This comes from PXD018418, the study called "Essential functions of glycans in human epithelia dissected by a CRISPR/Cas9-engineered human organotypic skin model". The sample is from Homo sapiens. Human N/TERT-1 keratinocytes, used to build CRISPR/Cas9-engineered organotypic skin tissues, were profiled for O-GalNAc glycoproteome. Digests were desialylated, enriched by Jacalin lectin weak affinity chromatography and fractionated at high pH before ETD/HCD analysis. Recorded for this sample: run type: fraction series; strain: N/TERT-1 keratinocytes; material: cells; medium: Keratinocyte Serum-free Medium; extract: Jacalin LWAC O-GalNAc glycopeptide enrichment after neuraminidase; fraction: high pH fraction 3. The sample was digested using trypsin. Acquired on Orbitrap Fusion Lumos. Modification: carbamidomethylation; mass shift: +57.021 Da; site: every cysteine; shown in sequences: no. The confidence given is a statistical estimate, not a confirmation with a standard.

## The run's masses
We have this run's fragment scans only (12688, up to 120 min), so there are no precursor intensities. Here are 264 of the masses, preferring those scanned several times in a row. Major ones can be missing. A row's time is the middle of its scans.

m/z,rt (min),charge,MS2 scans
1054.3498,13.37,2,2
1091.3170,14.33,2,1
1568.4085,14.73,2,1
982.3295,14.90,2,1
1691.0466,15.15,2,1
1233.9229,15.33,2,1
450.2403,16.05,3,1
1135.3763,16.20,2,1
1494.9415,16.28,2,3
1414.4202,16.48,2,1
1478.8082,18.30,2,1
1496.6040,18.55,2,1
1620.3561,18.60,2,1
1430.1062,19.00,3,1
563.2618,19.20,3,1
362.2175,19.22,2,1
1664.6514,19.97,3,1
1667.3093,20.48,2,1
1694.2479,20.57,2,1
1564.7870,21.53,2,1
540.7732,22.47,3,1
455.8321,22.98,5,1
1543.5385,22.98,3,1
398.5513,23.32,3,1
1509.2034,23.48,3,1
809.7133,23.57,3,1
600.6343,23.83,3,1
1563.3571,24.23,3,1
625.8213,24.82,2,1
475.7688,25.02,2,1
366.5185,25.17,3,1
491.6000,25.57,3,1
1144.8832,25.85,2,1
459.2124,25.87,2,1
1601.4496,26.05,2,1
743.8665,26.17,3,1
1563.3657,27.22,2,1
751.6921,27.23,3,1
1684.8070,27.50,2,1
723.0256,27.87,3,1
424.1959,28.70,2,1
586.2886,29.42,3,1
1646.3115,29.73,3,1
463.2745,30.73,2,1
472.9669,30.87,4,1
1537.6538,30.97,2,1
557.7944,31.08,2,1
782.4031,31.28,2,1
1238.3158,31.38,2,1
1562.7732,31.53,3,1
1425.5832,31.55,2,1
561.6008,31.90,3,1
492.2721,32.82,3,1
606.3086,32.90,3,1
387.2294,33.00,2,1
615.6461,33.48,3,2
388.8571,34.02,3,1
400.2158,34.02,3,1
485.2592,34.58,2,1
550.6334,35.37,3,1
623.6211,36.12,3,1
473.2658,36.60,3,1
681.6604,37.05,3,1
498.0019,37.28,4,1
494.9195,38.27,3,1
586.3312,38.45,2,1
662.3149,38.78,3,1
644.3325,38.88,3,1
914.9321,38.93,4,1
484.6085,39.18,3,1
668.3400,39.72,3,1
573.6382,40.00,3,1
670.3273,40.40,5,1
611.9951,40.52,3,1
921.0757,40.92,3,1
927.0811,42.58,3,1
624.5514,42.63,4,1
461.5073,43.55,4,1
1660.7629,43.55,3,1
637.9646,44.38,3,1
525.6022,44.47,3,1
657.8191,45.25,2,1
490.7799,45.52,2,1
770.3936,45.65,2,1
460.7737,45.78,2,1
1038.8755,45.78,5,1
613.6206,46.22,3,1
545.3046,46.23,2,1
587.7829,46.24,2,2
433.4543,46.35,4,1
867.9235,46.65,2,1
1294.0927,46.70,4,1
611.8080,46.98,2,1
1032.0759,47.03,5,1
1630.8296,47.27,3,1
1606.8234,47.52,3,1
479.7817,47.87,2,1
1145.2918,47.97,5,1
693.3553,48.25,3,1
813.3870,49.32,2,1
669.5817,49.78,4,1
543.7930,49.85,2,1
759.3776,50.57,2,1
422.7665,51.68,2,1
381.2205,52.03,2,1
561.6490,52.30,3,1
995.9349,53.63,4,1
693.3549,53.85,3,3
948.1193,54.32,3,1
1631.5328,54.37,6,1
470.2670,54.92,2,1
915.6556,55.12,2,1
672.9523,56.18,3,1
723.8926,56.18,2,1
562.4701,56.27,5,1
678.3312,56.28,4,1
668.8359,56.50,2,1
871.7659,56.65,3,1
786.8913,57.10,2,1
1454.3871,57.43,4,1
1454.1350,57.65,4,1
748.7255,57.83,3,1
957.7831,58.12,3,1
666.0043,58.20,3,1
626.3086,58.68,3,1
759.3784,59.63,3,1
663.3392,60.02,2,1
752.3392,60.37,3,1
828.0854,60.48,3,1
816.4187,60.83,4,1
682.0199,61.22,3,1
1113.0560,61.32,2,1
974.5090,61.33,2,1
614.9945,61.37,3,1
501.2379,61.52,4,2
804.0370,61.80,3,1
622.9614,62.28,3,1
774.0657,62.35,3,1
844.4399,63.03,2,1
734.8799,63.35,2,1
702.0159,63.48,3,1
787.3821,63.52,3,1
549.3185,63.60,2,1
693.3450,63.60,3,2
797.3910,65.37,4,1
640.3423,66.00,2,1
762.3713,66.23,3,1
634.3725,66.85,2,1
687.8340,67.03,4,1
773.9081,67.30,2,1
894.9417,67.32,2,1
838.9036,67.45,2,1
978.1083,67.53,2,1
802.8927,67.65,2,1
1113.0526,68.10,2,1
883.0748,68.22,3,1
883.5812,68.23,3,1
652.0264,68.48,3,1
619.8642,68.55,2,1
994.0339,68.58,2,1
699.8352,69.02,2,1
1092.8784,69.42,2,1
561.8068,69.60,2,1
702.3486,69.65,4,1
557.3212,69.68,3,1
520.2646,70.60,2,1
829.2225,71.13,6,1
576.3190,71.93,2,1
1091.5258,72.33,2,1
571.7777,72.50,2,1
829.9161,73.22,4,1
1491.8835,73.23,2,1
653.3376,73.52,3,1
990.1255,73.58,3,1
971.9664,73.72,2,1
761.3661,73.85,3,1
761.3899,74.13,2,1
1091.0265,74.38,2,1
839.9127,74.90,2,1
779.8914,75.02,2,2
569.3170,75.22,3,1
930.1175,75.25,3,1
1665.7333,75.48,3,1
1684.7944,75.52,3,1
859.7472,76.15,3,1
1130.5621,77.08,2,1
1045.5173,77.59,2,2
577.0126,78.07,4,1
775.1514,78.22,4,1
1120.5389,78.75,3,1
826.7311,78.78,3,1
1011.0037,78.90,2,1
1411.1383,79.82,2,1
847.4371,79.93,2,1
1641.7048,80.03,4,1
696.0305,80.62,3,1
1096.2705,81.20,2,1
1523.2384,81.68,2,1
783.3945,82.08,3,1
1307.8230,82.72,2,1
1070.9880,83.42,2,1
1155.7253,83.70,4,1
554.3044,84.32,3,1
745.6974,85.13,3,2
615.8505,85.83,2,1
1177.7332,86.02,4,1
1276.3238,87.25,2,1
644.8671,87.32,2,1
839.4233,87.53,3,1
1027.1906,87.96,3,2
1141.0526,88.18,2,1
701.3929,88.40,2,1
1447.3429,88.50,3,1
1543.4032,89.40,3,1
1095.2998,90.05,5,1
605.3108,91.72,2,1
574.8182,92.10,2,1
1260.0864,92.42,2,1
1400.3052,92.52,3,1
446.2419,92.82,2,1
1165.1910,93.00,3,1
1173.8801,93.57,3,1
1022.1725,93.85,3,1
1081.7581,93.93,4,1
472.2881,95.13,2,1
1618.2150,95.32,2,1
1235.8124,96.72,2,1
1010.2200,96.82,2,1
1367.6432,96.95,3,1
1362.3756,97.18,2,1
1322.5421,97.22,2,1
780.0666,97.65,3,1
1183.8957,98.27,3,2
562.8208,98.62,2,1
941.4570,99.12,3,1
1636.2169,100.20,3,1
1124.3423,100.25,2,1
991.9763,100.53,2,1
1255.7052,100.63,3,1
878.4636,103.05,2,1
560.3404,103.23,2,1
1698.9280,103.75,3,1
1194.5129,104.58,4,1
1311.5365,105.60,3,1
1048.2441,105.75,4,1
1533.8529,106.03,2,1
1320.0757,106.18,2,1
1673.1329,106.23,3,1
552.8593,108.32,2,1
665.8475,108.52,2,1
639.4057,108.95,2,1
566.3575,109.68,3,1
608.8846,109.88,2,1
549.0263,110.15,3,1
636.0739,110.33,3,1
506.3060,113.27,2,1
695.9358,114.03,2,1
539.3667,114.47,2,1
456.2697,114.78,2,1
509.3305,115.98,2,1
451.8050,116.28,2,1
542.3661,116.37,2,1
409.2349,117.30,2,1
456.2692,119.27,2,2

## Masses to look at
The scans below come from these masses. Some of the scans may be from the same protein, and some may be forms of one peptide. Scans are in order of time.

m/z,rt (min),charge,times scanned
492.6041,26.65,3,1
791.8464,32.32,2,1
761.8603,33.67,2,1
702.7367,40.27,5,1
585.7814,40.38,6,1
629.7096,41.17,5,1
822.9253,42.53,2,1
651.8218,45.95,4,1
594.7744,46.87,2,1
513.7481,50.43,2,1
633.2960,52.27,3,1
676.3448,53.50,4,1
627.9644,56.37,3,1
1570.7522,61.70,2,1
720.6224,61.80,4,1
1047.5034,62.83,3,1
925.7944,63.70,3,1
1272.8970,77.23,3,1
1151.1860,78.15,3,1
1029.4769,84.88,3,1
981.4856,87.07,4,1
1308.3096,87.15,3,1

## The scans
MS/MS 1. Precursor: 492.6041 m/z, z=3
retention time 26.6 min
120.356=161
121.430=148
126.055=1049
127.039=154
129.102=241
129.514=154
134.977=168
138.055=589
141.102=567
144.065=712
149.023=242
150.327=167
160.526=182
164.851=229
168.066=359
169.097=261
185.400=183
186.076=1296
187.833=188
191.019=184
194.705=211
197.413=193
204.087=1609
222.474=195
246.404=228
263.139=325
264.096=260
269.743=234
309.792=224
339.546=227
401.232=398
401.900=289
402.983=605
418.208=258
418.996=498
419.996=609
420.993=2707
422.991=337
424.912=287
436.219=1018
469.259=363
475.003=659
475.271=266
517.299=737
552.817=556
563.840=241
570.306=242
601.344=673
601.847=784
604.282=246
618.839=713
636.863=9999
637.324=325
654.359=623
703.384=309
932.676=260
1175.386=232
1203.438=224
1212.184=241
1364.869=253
Ranked matches: no confident match

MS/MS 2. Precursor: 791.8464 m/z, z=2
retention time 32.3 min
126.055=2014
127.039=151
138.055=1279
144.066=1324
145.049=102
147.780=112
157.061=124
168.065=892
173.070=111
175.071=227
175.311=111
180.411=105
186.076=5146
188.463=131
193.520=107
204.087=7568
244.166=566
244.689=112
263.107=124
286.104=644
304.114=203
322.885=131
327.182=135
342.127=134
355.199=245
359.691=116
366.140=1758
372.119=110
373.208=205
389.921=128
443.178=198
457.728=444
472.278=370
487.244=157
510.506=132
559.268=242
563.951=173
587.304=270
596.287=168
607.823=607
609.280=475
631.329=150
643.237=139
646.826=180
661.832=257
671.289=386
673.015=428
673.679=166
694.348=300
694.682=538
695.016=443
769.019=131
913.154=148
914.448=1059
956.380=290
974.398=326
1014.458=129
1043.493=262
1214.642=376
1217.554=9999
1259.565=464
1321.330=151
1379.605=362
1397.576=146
Ranked matches: {"SSEPTEDVEPK plus O-linked sugar of composition HexNAc1Hex1 (+365.132 Da), site not determined": "highly likely, 90%"}
Fragment annotation:
  244.166 y2
  373.208 y3
  472.278 y4
  587.304 y5
  914.448 y8
  457.728 y8++
  1043.493 y9
  175.071 b2
  304.114 b3
  974.398 b9
  355.199 y3-H2O
  157.061 b2-H2O
  286.104 b3-H2O
  956.380 b9-H2O
  138.055 oxonium HexNAc fragment
  144.066 oxonium HexNAc fragment
  168.065 oxonium HexNAc-2H2O
  186.076 oxonium HexNAc-H2O
  204.087 oxonium HexNAc
  366.140 oxonium HexHexNAc
  609.280 Y0++
  1217.554 Y0
  443.178 int(PTED)
  671.289 int(PTEDVE)

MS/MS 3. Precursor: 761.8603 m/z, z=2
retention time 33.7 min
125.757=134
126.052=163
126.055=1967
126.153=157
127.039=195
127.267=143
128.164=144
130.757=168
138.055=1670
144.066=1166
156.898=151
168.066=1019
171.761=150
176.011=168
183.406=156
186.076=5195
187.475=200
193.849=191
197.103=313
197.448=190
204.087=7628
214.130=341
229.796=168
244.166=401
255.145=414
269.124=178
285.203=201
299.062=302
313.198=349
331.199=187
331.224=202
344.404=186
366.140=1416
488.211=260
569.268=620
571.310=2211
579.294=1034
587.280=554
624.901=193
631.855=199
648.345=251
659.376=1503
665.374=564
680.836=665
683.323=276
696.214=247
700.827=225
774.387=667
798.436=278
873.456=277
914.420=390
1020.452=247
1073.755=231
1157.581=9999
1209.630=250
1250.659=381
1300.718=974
Ranked matches: no confident match

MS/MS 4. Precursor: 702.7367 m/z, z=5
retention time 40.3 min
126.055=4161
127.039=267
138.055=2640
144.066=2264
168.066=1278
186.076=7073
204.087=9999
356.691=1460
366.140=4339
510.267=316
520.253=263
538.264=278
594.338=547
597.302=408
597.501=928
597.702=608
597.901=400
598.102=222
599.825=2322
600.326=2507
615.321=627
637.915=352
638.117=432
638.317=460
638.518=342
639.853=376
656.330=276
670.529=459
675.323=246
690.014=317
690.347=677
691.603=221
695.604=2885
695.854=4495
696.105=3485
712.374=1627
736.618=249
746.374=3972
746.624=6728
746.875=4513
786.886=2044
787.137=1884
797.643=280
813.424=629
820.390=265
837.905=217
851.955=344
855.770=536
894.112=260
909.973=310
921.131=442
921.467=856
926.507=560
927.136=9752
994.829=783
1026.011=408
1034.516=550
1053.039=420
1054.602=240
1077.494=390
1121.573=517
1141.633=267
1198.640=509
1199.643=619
Ranked matches: {"VDVSHHSTVDSSHLHSKITPPSQQR + O-linked sugar of composition HexNAc2Hex2 (+730.264 Da) (site open)": "highly likely, 90%"}
Fragment annotation:
  615.321 y5
  712.374 y6
  356.691 y6++
  813.424 y7
  926.507 y8
  1054.602 y9
  1141.633 y10
  639.853 y11++
  851.955 y15++
  1053.039 y19++
  1121.573 y20++
  855.770 y23+++
  894.112 y24+++
  538.264 b5
  675.323 b6
  1077.494 b10
  656.330 b18+++
  1034.516 b19++
  690.014 b19+++
  520.253 b5-H2O
  1026.011 b19-NH3++
  510.267 a5
  138.055 oxonium HexNAc fragment
  144.066 oxonium HexNAc fragment
  168.066 oxonium HexNAc-2H2O
  186.076 oxonium HexNAc-H2O
  204.087 oxonium HexNAc
  366.140 oxonium HexHexNAc
  695.604 Y0++++
  746.374 Y1++++
  927.136 Y0+++
  994.829 Y1+++
  690.347 b19+++ isotope
  695.854 Y0++++ isotope
  696.105 Y0++++ 2nd isotope
  746.624 Y1++++ isotope
  746.875 Y1++++ 2nd isotope

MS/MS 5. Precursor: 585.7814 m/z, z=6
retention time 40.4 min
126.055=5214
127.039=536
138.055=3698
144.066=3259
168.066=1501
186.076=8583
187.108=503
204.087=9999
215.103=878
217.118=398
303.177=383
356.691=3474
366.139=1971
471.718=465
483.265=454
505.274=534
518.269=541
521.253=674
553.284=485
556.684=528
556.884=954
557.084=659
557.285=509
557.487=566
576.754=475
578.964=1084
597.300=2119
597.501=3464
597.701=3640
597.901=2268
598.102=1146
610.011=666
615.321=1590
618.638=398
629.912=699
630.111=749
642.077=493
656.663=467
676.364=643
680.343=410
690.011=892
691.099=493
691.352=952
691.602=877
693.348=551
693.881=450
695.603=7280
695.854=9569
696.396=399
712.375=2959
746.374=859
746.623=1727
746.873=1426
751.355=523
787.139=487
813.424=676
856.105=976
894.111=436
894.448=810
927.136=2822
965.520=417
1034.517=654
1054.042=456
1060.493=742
Ranked matches: {"VDVSHHSTVDSSHLHSKITPPSQQR and O-linked sugar of composition HexNAc2Hex2 (+730.264 Da), position not fixed by the fragments": "highly likely, 90%"}
Fragment annotation:
  303.177 y2
  518.269 y4
  615.321 y5
  712.375 y6
  356.691 y6++
  813.424 y7
  696.396 y12++
  894.111 y24+++
  215.103 b2
  751.355 b14++
  618.638 b17+++
  1034.517 b19++
  690.011 b19+++
  187.108 a2
  138.055 oxonium HexNAc fragment
  144.066 oxonium HexNAc fragment
  168.066 oxonium HexNAc-2H2O
  186.076 oxonium HexNAc-H2O
  204.087 oxonium HexNAc
  366.139 oxonium HexHexNAc
  556.684 Y0^5
  695.603 Y0++++
  746.374 Y1++++
  927.136 Y0+++
  556.884 Y0^5 isotope
  557.084 Y0^5 2nd isotope
  557.285 Y0^5 3rd isotope
  695.854 Y0++++ isotope
  746.623 Y1++++ isotope
  746.873 Y1++++ 2nd isotope
  894.448 y24+++ isotope

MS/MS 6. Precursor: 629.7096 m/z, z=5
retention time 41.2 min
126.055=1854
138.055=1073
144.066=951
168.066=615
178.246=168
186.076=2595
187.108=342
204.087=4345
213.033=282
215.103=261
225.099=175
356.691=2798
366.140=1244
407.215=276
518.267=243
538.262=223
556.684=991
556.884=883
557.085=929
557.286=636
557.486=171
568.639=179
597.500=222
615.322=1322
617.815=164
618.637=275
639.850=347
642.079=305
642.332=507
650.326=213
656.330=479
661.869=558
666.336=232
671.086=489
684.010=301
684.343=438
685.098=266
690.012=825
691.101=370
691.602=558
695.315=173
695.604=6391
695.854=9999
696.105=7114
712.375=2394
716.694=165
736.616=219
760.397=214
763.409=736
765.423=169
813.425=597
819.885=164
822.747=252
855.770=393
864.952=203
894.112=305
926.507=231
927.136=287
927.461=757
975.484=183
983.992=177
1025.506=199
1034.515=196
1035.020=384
Ranked matches: {"VDVSHHSTVDSSHLHSKITPPSQQR + O-linked sugar of composition HexNAc1Hex1 (+365.132 Da) (site open)": "highly likely, 90%"}
Fragment annotation:
  518.267 y4
  615.322 y5
  712.375 y6
  356.691 y6++
  813.425 y7
  407.215 y7++
  926.507 y8
  639.850 y11++
  822.747 y22+++
  855.770 y23+++
  894.112 y24+++
  215.103 b2
  538.262 b5
  819.885 b15++
  618.637 b17+++
  983.992 b18++
  656.330 b18+++
  1034.515 b19++
  690.012 b19+++
  975.484 b18-NH3++
  1025.506 b19-H2O++
  187.108 a2
  138.055 oxonium HexNAc fragment
  144.066 oxonium HexNAc fragment
  168.066 oxonium HexNAc-2H2O
  186.076 oxonium HexNAc-H2O
  204.087 oxonium HexNAc
  366.140 oxonium HexHexNAc
  556.684 Y0^5
  695.604 Y0++++
  927.136 Y0+++
  225.099 int(SH)
  556.884 Y0^5 isotope
  557.085 Y0^5 2nd isotope
  557.286 Y0^5 3rd isotope
  695.854 Y0++++ isotope
  696.105 Y0++++ 2nd isotope
  1035.020 b19++ isotope

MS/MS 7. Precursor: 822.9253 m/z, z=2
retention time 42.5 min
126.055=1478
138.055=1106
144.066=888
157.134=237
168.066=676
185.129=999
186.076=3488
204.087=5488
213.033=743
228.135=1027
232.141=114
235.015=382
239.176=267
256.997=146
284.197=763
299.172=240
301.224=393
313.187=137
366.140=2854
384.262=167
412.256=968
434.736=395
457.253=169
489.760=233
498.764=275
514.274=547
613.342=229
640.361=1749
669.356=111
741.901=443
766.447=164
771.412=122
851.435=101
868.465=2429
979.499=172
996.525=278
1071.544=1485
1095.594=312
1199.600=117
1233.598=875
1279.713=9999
Ranked matches: {"IAVQPGT(O-HexNAc1Hex1)VGPQGR": "highly likely, 90%"}
Fragment annotation:
  232.141 y2
  457.253 y4
  514.274 y5
  613.342 y6
  771.412 y8
  868.465 y9
  434.736 y9++
  996.525 y10
  498.764 y10++
  1095.594 y11
  185.129 b2
  284.197 b3
  412.256 b4
  766.447 b8
  851.435 y9-NH3
  979.499 y10-NH3
  489.760 y10-H2O++
  157.134 a2
  384.262 a4
  138.055 oxonium HexNAc fragment
  144.066 oxonium HexNAc fragment
  168.066 oxonium HexNAc-2H2O
  186.076 oxonium HexNAc-H2O
  204.087 oxonium HexNAc
  366.140 oxonium HexHexNAc
  640.361 Y0++
  741.901 Y1++
  1279.713 Y0
  228.135 int(VQ)
  299.172 int(AVQ)

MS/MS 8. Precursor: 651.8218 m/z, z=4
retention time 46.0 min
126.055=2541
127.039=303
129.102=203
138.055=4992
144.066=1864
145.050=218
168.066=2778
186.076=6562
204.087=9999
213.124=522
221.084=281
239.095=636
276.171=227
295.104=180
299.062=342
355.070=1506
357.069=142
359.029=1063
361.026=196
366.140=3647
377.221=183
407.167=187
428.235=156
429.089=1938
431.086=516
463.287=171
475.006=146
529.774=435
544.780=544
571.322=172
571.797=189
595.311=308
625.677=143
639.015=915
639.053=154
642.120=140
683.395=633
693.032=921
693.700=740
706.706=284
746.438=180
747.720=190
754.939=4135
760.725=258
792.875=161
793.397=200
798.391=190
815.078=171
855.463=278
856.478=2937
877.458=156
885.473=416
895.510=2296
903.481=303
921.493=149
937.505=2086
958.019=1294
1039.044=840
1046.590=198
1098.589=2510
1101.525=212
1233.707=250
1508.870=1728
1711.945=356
Ranked matches: no confident match

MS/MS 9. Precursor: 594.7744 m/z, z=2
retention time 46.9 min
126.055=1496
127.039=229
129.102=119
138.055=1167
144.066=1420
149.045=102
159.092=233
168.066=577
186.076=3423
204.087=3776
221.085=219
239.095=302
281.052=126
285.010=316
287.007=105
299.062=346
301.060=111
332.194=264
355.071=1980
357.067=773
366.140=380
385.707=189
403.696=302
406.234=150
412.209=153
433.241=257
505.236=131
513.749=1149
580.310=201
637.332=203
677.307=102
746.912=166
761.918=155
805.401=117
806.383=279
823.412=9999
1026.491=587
Ranked matches: {"WGFT(O-HexNAc1Hex1)GQK": "highly likely, 90%"}
Fragment annotation:
  332.194 y3
  433.241 y4
  580.310 y5
  637.332 y6
  677.307 b6
  129.102 y1-H2O
  138.055 oxonium HexNAc fragment
  144.066 oxonium HexNAc fragment
  168.066 oxonium HexNAc-2H2O
  186.076 oxonium HexNAc-H2O
  204.087 oxonium HexNAc
  366.140 oxonium HexHexNAc
  412.209 Y0++
  513.749 Y1++
  823.412 Y0
  1026.491 Y1
  159.092 Imm-W

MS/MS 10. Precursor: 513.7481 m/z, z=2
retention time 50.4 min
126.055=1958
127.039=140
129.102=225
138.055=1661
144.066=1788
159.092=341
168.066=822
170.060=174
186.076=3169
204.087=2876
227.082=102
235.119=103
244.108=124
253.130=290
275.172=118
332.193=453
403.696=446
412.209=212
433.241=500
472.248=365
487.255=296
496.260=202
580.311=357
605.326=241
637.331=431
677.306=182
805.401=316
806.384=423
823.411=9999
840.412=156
Ranked matches: {"WGFT(O-HexNAc1)GQK": "highly likely, 90%"}
Fragment annotation:
  275.172 y2
  332.193 y3
  433.241 y4
  580.311 y5
  637.331 y6
  244.108 b2
  677.306 b6
  129.102 y1-H2O
  138.055 oxonium HexNAc fragment
  144.066 oxonium HexNAc fragment
  168.066 oxonium HexNAc-2H2O
  186.076 oxonium HexNAc-H2O
  204.087 oxonium HexNAc
  412.209 Y0++
  823.411 Y0
  159.092 Imm-W

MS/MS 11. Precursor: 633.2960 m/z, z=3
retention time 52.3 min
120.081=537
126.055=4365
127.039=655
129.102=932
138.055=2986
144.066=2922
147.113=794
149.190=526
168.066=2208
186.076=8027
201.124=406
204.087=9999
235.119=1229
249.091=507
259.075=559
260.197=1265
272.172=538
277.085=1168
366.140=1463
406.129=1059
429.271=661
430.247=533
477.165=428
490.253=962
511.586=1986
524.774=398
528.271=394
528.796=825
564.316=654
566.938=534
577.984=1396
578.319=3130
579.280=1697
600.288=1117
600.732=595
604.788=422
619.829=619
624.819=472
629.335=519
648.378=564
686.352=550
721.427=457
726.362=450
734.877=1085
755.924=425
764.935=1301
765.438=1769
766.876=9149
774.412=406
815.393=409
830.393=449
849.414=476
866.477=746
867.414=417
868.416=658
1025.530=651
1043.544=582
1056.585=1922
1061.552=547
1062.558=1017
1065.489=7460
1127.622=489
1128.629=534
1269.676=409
Ranked matches: {"M(ox)EEAPTHLNSFLK with O-linked sugar of composition HexNAc1Hex1 (+365.132 Da); the site is not settled": "highly likely, 90%"}
Fragment annotation:
  147.113 y1
  260.197 y2
  721.427 y6
  1056.585 y9
  528.796 y9++
  1127.622 y10
  564.316 y10++
  277.085 b2
  406.129 b3
  477.165 b4
  129.102 y1-H2O
  619.829 y11-H2O++
  259.075 b2-H2O
  249.091 a2
  138.055 oxonium HexNAc fragment
  144.066 oxonium HexNAc fragment
  168.066 oxonium HexNAc-2H2O
  186.076 oxonium HexNAc-H2O
  204.087 oxonium HexNAc
  366.140 oxonium HexHexNAc
  511.586 Y0+++
  579.280 Y1+++
  766.876 Y0++
  868.416 Y1++
  120.081 Imm-F
  1128.629 y10 isotope

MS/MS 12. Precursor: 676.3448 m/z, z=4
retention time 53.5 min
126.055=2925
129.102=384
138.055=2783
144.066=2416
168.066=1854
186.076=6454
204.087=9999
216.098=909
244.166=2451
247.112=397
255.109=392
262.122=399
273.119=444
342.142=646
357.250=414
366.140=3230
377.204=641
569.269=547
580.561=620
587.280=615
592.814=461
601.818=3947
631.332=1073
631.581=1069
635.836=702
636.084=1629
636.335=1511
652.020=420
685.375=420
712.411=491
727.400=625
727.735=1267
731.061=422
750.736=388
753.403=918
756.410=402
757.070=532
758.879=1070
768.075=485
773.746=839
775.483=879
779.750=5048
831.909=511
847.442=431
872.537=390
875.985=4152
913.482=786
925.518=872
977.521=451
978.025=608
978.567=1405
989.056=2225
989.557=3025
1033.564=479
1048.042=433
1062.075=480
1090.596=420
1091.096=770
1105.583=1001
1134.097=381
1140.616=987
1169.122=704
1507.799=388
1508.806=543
Ranked matches: not identified

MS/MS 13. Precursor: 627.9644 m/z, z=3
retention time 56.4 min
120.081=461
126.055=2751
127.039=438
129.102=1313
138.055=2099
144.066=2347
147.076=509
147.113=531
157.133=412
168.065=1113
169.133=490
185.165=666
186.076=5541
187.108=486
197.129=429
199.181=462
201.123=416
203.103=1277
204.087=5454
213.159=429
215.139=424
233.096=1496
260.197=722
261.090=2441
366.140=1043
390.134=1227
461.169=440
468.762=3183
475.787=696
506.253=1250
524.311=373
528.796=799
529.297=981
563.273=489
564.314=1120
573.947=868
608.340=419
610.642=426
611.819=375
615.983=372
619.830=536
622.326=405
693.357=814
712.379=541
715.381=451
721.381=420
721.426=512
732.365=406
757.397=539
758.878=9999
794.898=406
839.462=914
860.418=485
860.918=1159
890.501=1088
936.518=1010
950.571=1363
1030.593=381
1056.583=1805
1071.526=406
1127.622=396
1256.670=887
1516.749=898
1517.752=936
Ranked matches: {"MEEAPTHLNSFLK with O-linked sugar of composition HexNAc1Hex1 (+365.132 Da) (unlocalised)": "highly likely, 90%"}
Fragment annotation:
  147.113 y1
  260.197 y2
  608.340 y5
  721.426 y6
  1056.583 y9
  528.796 y9++
  1127.622 y10
  564.314 y10++
  1256.670 y11
  693.357 y12++
  261.090 b2
  390.134 b3
  461.169 b4
  129.102 y1-H2O
  619.830 y11-H2O++
  233.096 a2
  138.055 oxonium HexNAc fragment
  144.066 oxonium HexNAc fragment
  168.065 oxonium HexNAc-2H2O
  186.076 oxonium HexNAc-H2O
  204.087 oxonium HexNAc
  366.140 oxonium HexHexNAc
  506.253 Y0+++
  573.947 Y1+++
  758.878 Y0++
  860.418 Y1++
  1516.749 Y0
  120.081 Imm-F
  529.297 y9++ isotope
  1517.752 Y0 isotope

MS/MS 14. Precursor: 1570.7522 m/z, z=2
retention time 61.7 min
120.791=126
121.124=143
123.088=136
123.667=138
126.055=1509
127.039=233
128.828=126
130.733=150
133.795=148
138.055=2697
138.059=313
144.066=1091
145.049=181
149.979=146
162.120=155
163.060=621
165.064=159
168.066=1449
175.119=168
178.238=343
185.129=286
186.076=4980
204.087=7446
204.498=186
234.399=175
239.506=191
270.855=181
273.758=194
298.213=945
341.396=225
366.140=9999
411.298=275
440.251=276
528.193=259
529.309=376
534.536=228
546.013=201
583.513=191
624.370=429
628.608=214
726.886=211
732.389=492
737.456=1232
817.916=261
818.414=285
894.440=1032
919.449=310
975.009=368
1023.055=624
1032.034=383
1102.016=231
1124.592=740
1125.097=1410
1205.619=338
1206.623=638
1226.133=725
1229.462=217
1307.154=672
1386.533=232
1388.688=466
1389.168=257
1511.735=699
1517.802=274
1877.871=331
Ranked matches: unassigned

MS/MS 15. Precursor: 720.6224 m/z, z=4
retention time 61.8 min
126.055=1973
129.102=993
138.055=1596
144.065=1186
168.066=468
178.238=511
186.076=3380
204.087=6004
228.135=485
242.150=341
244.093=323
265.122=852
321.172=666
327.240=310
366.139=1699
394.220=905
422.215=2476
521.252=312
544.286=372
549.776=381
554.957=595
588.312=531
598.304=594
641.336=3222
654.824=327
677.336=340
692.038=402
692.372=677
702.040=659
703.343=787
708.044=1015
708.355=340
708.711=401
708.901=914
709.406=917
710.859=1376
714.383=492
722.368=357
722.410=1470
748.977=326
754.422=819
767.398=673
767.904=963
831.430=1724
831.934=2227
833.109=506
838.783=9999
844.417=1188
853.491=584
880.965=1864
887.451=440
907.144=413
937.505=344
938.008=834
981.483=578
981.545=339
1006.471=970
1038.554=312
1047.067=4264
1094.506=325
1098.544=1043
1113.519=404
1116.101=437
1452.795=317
Ranked matches: {"GNIHPPRDPNPPQLQVLPS(O-HexNAc1Hex1)GAGPR": "highly likely, 90%"}
Fragment annotation:
  544.286 y6
  641.336 y7
  321.172 y7++
  754.422 y8
  853.491 y9
  981.545 y10
  708.901 y14++
  1047.067 y20++
  422.215 b4
  887.451 b8
  1098.544 b10
  549.776 b10++
  598.304 b11++
  710.859 b13++
  767.398 b14++
  831.430 b15++
  880.965 b16++
  937.505 b17++
  1038.554 y20-NH3++
  394.220 a4
  138.055 oxonium HexNAc fragment
  144.065 oxonium HexNAc fragment
  168.066 oxonium HexNAc-2H2O
  186.076 oxonium HexNAc-H2O
  204.087 oxonium HexNAc
  366.139 oxonium HexHexNAc
  838.783 Y0+++
  228.135 int(NI)
  242.150 int(QL)
  677.336 int(PPRDPN)
  709.406 y14++ isotope
  767.904 b14++ isotope
  831.934 b15++ isotope

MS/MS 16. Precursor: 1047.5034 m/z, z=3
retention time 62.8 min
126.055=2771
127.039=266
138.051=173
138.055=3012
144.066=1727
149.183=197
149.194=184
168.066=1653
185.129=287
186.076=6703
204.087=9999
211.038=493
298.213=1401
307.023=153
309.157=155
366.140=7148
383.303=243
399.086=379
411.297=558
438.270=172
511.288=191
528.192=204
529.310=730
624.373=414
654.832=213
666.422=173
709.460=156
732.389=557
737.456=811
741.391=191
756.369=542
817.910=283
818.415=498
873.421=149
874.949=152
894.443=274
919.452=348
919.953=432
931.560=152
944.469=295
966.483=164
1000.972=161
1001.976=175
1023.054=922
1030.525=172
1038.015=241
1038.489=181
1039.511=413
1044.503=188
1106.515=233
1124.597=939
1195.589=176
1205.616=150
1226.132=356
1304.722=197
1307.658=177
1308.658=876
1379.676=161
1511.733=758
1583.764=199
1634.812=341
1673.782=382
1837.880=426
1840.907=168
Ranked matches: {"LAILPASAPPATSNPDPAVSR, carrying O-linked sugar of composition HexNAc3Hex3 (+1095.397 Da) at an undetermined site": "highly likely, 90%"}
Fragment annotation:
  529.310 y5
  741.391 y7
  1308.658 y13
  654.832 y13++
  1634.812 y17
  817.910 y17++
  185.129 b2
  298.213 b3
  411.297 b4
  666.422 b7
  737.456 b8
  931.560 b10
  1304.722 b14
  383.303 a4
  709.460 a8
  138.055 oxonium HexNAc fragment
  144.066 oxonium HexNAc fragment
  168.066 oxonium HexNAc-2H2O
  186.076 oxonium HexNAc-H2O
  204.087 oxonium HexNAc
  366.140 oxonium HexHexNAc
  528.192 oxonium Hex2HexNAc
  1023.054 Y0++
  1124.597 Y1++
  818.415 y17++ isotope

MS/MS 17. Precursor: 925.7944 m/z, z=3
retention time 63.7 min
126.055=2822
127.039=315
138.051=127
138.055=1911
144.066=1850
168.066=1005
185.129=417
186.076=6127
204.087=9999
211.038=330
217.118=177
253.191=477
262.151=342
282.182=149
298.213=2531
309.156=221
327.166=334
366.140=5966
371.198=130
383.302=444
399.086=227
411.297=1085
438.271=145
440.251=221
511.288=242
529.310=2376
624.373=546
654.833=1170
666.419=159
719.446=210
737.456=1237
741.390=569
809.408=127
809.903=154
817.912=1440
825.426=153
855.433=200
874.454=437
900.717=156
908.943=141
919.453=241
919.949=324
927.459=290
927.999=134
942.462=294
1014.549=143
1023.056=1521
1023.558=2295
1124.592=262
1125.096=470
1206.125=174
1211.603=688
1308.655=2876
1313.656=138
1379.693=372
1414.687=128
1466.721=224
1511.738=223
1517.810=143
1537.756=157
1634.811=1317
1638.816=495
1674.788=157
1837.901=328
Ranked matches: {"LAILPASAPPATSNPDPAVSR with O-linked sugar of composition HexNAc2Hex2 (+730.264 Da); the site is not settled": "highly likely, 90%"}
Fragment annotation:
  262.151 y2
  529.310 y5
  741.390 y7
  371.198 y7++
  855.433 y8
  942.462 y9
  1211.603 y12
  1308.655 y13
  654.833 y13++
  1379.693 y14
  1466.721 y15
  1537.756 y16
  1634.811 y17
  817.912 y17++
  874.454 y18++
  185.129 b2
  298.213 b3
  411.297 b4
  666.419 b7
  737.456 b8
  719.446 b8-H2O
  383.302 a4
  138.055 oxonium HexNAc fragment
  144.066 oxonium HexNAc fragment
  168.066 oxonium HexNAc-2H2O
  186.076 oxonium HexNAc-H2O
  204.087 oxonium HexNAc
  366.140 oxonium HexHexNAc
  1023.056 Y0++
  1124.592 Y1++
  282.182 int(LPA)
  327.166 int(PASA)
  1023.558 Y0++ isotope
  1125.096 Y1++ isotope

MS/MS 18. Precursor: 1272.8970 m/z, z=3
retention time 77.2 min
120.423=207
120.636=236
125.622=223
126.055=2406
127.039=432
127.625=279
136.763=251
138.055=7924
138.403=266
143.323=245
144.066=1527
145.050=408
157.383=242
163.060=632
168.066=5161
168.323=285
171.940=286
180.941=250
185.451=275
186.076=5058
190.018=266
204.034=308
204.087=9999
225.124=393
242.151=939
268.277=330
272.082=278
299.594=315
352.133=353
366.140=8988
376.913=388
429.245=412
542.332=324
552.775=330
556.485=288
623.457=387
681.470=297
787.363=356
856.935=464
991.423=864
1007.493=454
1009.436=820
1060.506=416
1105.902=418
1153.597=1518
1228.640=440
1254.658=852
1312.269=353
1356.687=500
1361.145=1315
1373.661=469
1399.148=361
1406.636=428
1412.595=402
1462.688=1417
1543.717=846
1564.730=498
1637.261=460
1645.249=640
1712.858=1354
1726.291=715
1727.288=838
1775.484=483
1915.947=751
Ranked matches: unassigned

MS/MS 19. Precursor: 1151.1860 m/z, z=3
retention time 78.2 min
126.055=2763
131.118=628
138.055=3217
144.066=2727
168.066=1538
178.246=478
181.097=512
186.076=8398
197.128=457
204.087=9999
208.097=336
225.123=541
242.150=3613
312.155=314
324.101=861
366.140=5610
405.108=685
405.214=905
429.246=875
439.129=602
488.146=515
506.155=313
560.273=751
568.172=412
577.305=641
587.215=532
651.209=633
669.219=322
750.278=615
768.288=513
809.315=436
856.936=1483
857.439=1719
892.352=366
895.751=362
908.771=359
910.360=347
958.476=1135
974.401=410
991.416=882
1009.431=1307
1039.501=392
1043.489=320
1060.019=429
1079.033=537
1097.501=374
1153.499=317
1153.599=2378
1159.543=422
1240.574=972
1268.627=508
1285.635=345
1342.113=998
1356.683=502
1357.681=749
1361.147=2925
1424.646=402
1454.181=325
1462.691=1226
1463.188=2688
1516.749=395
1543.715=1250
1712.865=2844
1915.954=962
Ranked matches: {"LQYCDETVPVTFDPHTEFLGPQK with O-linked sugar of composition HexNAc2Hex2 (+730.264 Da); the site is not settled": "highly likely, 90%"}
Fragment annotation:
  429.246 y4
  1153.599 y10
  577.305 y10++
  1268.627 y11
  1516.749 y13
  1712.865 y15
  856.936 y15++
  1079.033 y19++
  1240.574 y21++
  242.150 b2
  405.214 b3
  809.315 b6
  910.360 b7
  1009.431 b8
  225.123 b2-NH3
  892.352 b7-H2O
  991.416 b8-H2O
  138.055 oxonium HexNAc fragment
  144.066 oxonium HexNAc fragment
  168.066 oxonium HexNAc-2H2O
  186.076 oxonium HexNAc-H2O
  204.087 oxonium HexNAc
  366.140 oxonium HexHexNAc
  1361.147 Y0++
  1462.691 Y1++
  197.128 int(VP)
  324.101 int(YC)
  405.108 int(CDE)
  439.129 int(YCD)
  506.155 int(CDET)
  560.273 int(PVTFD)
  568.172 int(YCDE)
  857.439 y15++ isotope
  1463.188 Y1++ isotope

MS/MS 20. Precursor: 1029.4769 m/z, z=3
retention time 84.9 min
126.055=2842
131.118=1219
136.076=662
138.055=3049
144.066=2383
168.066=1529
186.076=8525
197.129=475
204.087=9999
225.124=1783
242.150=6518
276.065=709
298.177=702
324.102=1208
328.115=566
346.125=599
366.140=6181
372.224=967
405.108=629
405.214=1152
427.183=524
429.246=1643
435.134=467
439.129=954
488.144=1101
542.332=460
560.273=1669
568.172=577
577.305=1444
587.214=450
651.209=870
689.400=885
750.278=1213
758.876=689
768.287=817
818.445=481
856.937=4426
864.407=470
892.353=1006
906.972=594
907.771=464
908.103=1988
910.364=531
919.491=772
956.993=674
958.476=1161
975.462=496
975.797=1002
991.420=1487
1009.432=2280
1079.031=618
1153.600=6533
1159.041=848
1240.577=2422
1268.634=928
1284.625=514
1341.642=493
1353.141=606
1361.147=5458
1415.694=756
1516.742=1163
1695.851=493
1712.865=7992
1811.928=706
Ranked matches: {"LQYCDETVPVTFDPHTEFLGPQK with O-linked sugar of composition HexNAc1Hex1 (+365.132 Da); the site is not settled": "highly likely, 90%"}
Fragment annotation:
  372.224 y3
  429.246 y4
  542.332 y5
  689.400 y6
  818.445 y7
  919.491 y8
  1153.600 y10
  577.305 y10++
  1268.634 y11
  1415.694 y12
  1516.742 y13
  758.876 y13++
  1712.865 y15
  856.937 y15++
  1811.928 y16
  956.993 y17++
  1079.031 y19++
  1159.041 y20++
  1240.577 y21++
  242.150 b2
  405.214 b3
  910.364 b7
  1009.432 b8
  1695.851 y15-NH3
  225.124 b2-NH3
  892.353 b7-H2O
  991.420 b8-H2O
  138.055 oxonium HexNAc fragment
  144.066 oxonium HexNAc fragment
  168.066 oxonium HexNAc-2H2O
  186.076 oxonium HexNAc-H2O
  204.087 oxonium HexNAc
  366.140 oxonium HexHexNAc
  907.771 Y0+++
  975.462 Y1+++
  1361.147 Y0++
  197.129 int(VP)
  276.065 int(CD)
  298.177 int(TVP)
  324.102 int(YC)
  328.115 int(DET-H2O)
  346.125 int(DET)
  405.108 int(CDE)
  439.129 int(YCD)
  560.273 int(PVTFD)
  568.172 int(YCDE)
  136.076 Imm-Y
  975.797 Y1+++ isotope

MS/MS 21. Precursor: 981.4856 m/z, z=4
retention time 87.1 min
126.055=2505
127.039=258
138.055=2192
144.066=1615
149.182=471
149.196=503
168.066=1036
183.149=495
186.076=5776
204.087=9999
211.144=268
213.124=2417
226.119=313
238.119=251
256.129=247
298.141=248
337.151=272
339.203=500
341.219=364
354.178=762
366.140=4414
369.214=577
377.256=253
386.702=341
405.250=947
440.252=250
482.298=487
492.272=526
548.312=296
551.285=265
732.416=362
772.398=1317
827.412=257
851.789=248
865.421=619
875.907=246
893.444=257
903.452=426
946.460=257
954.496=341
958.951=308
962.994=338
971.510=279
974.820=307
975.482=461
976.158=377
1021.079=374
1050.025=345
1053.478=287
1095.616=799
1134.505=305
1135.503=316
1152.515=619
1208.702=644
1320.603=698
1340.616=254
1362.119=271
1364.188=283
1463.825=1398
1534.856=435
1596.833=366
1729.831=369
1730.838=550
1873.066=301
Ranked matches: none found

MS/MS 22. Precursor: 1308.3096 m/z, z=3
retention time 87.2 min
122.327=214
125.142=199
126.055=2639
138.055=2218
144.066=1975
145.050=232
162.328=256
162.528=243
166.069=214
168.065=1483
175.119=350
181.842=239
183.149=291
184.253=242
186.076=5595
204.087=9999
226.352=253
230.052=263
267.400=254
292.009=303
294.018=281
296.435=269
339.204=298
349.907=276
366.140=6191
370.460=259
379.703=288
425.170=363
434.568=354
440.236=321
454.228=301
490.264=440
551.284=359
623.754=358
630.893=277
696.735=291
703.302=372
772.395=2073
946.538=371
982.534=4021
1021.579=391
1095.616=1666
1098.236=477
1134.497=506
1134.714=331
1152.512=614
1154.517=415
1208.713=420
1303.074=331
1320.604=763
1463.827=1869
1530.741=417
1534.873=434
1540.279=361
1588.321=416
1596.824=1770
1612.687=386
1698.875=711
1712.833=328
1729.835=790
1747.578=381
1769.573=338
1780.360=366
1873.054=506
Ranked matches: {"IEETTM(ox)TTQTPAPIQAPSAILPLPGQSVER, carrying O-linked sugar of composition HexNAc2Hex2 (+730.264 Da) at an undetermined site": "highly likely, 90%"}
Fragment annotation:
  175.119 y1
  490.264 y4
  772.395 y7
  982.534 y9
  1095.616 y10
  1208.713 y11
  1463.827 y14
  1534.873 y15
  1873.054 y18
  1540.279 y29++
  1152.512 b10
  1320.604 b12
  1530.741 b14
  1729.835 b16
  703.302 b6-H2O
  1134.497 b10-H2O
  138.055 oxonium HexNAc fragment
  144.066 oxonium HexNAc fragment
  168.065 oxonium HexNAc-2H2O
  186.076 oxonium HexNAc-H2O
  204.087 oxonium HexNAc
  366.140 oxonium HexHexNAc
  1596.824 Y0++
  339.204 int(PIQ)

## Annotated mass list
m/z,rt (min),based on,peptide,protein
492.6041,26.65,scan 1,unlabelled,-
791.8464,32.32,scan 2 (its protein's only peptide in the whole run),"SSEPTEDVEPK and O-linked sugar of composition HexNAc1Hex1 (+365.132 Da), position not fixed by the fragments",TGOLN2 (rests on one peptide)
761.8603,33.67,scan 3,unlabelled,-
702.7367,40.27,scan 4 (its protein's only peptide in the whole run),VDVSHHSTVDSSHLHSKITPPSQQR + O-linked sugar of composition HexNAc2Hex2 (+730.264 Da) (site open),LYSMD3 (rests on one peptide)
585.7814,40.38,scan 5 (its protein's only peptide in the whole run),"VDVSHHSTVDSSHLHSKITPPSQQR, carrying O-linked sugar of composition HexNAc2Hex2 (+730.264 Da) at an undetermined site",LYSMD3 (rests on one peptide)
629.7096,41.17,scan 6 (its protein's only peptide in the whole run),"VDVSHHSTVDSSHLHSKITPPSQQR and O-linked sugar of composition HexNAc1Hex1 (+365.132 Da), position not fixed by the fragments",LYSMD3 (rests on one peptide)
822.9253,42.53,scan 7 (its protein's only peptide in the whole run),IAVQPGT(O-HexNAc1Hex1)VGPQGR,COL4A2 (rests on one peptide)
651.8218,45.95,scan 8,unlabelled,-
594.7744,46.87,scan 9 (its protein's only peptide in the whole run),WGFT(O-HexNAc1Hex1)GQK,UGGT1 (rests on one peptide)
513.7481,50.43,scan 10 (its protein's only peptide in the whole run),WGFT(O-HexNAc1)GQK,UGGT1 (rests on one peptide)
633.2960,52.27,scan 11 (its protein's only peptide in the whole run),"M(ox)EEAPTHLNSFLK plus O-linked sugar of composition HexNAc1Hex1 (+365.132 Da), site not determined",FUT10 (rests on one peptide)
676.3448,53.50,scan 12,unlabelled,-
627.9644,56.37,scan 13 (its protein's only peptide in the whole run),"MEEAPTHLNSFLK and O-linked sugar of composition HexNAc1Hex1 (+365.132 Da), position not fixed by the fragments",FUT10 (rests on one peptide)
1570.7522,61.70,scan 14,unlabelled,-
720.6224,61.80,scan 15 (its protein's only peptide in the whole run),GNIHPPRDPNPPQLQVLPS(O-HexNAc1Hex1)GAGPR,GAL3ST4 (rests on one peptide)
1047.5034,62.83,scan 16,"LAILPASAPPATSNPDPAVSR, carrying O-linked sugar of composition HexNAc3Hex3 (+1095.397 Da) at an undetermined site",ITIH4
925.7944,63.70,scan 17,LAILPASAPPATSNPDPAVSR with O-linked sugar of composition HexNAc2Hex2 (+730.264 Da); the site is not settled,ITIH4
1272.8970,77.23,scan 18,unlabelled,-
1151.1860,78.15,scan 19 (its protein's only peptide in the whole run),"LQYCDETVPVTFDPHTEFLGPQK, carrying O-linked sugar of composition HexNAc2Hex2 (+730.264 Da) at an undetermined site",FZD6 (rests on one peptide)
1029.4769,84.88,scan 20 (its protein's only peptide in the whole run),LQYCDETVPVTFDPHTEFLGPQK with O-linked sugar of composition HexNAc1Hex1 (+365.132 Da); the site is not settled,FZD6 (rests on one peptide)
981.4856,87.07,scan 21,unlabelled,-
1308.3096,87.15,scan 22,IEETTM(ox)TTQTPAPIQAPSAILPLPGQSVER with O-linked sugar of composition HexNAc2Hex2 (+730.264 Da) (unlocalised),ITIH4

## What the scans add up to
- Scans 16, 17 and 22: 2 peptides of Inter-alpha-trypsin inhibitor heavy chain H4 (ITIH4, Q14624). These scans cover residues 690-710 and 716-745 of its 930 residues.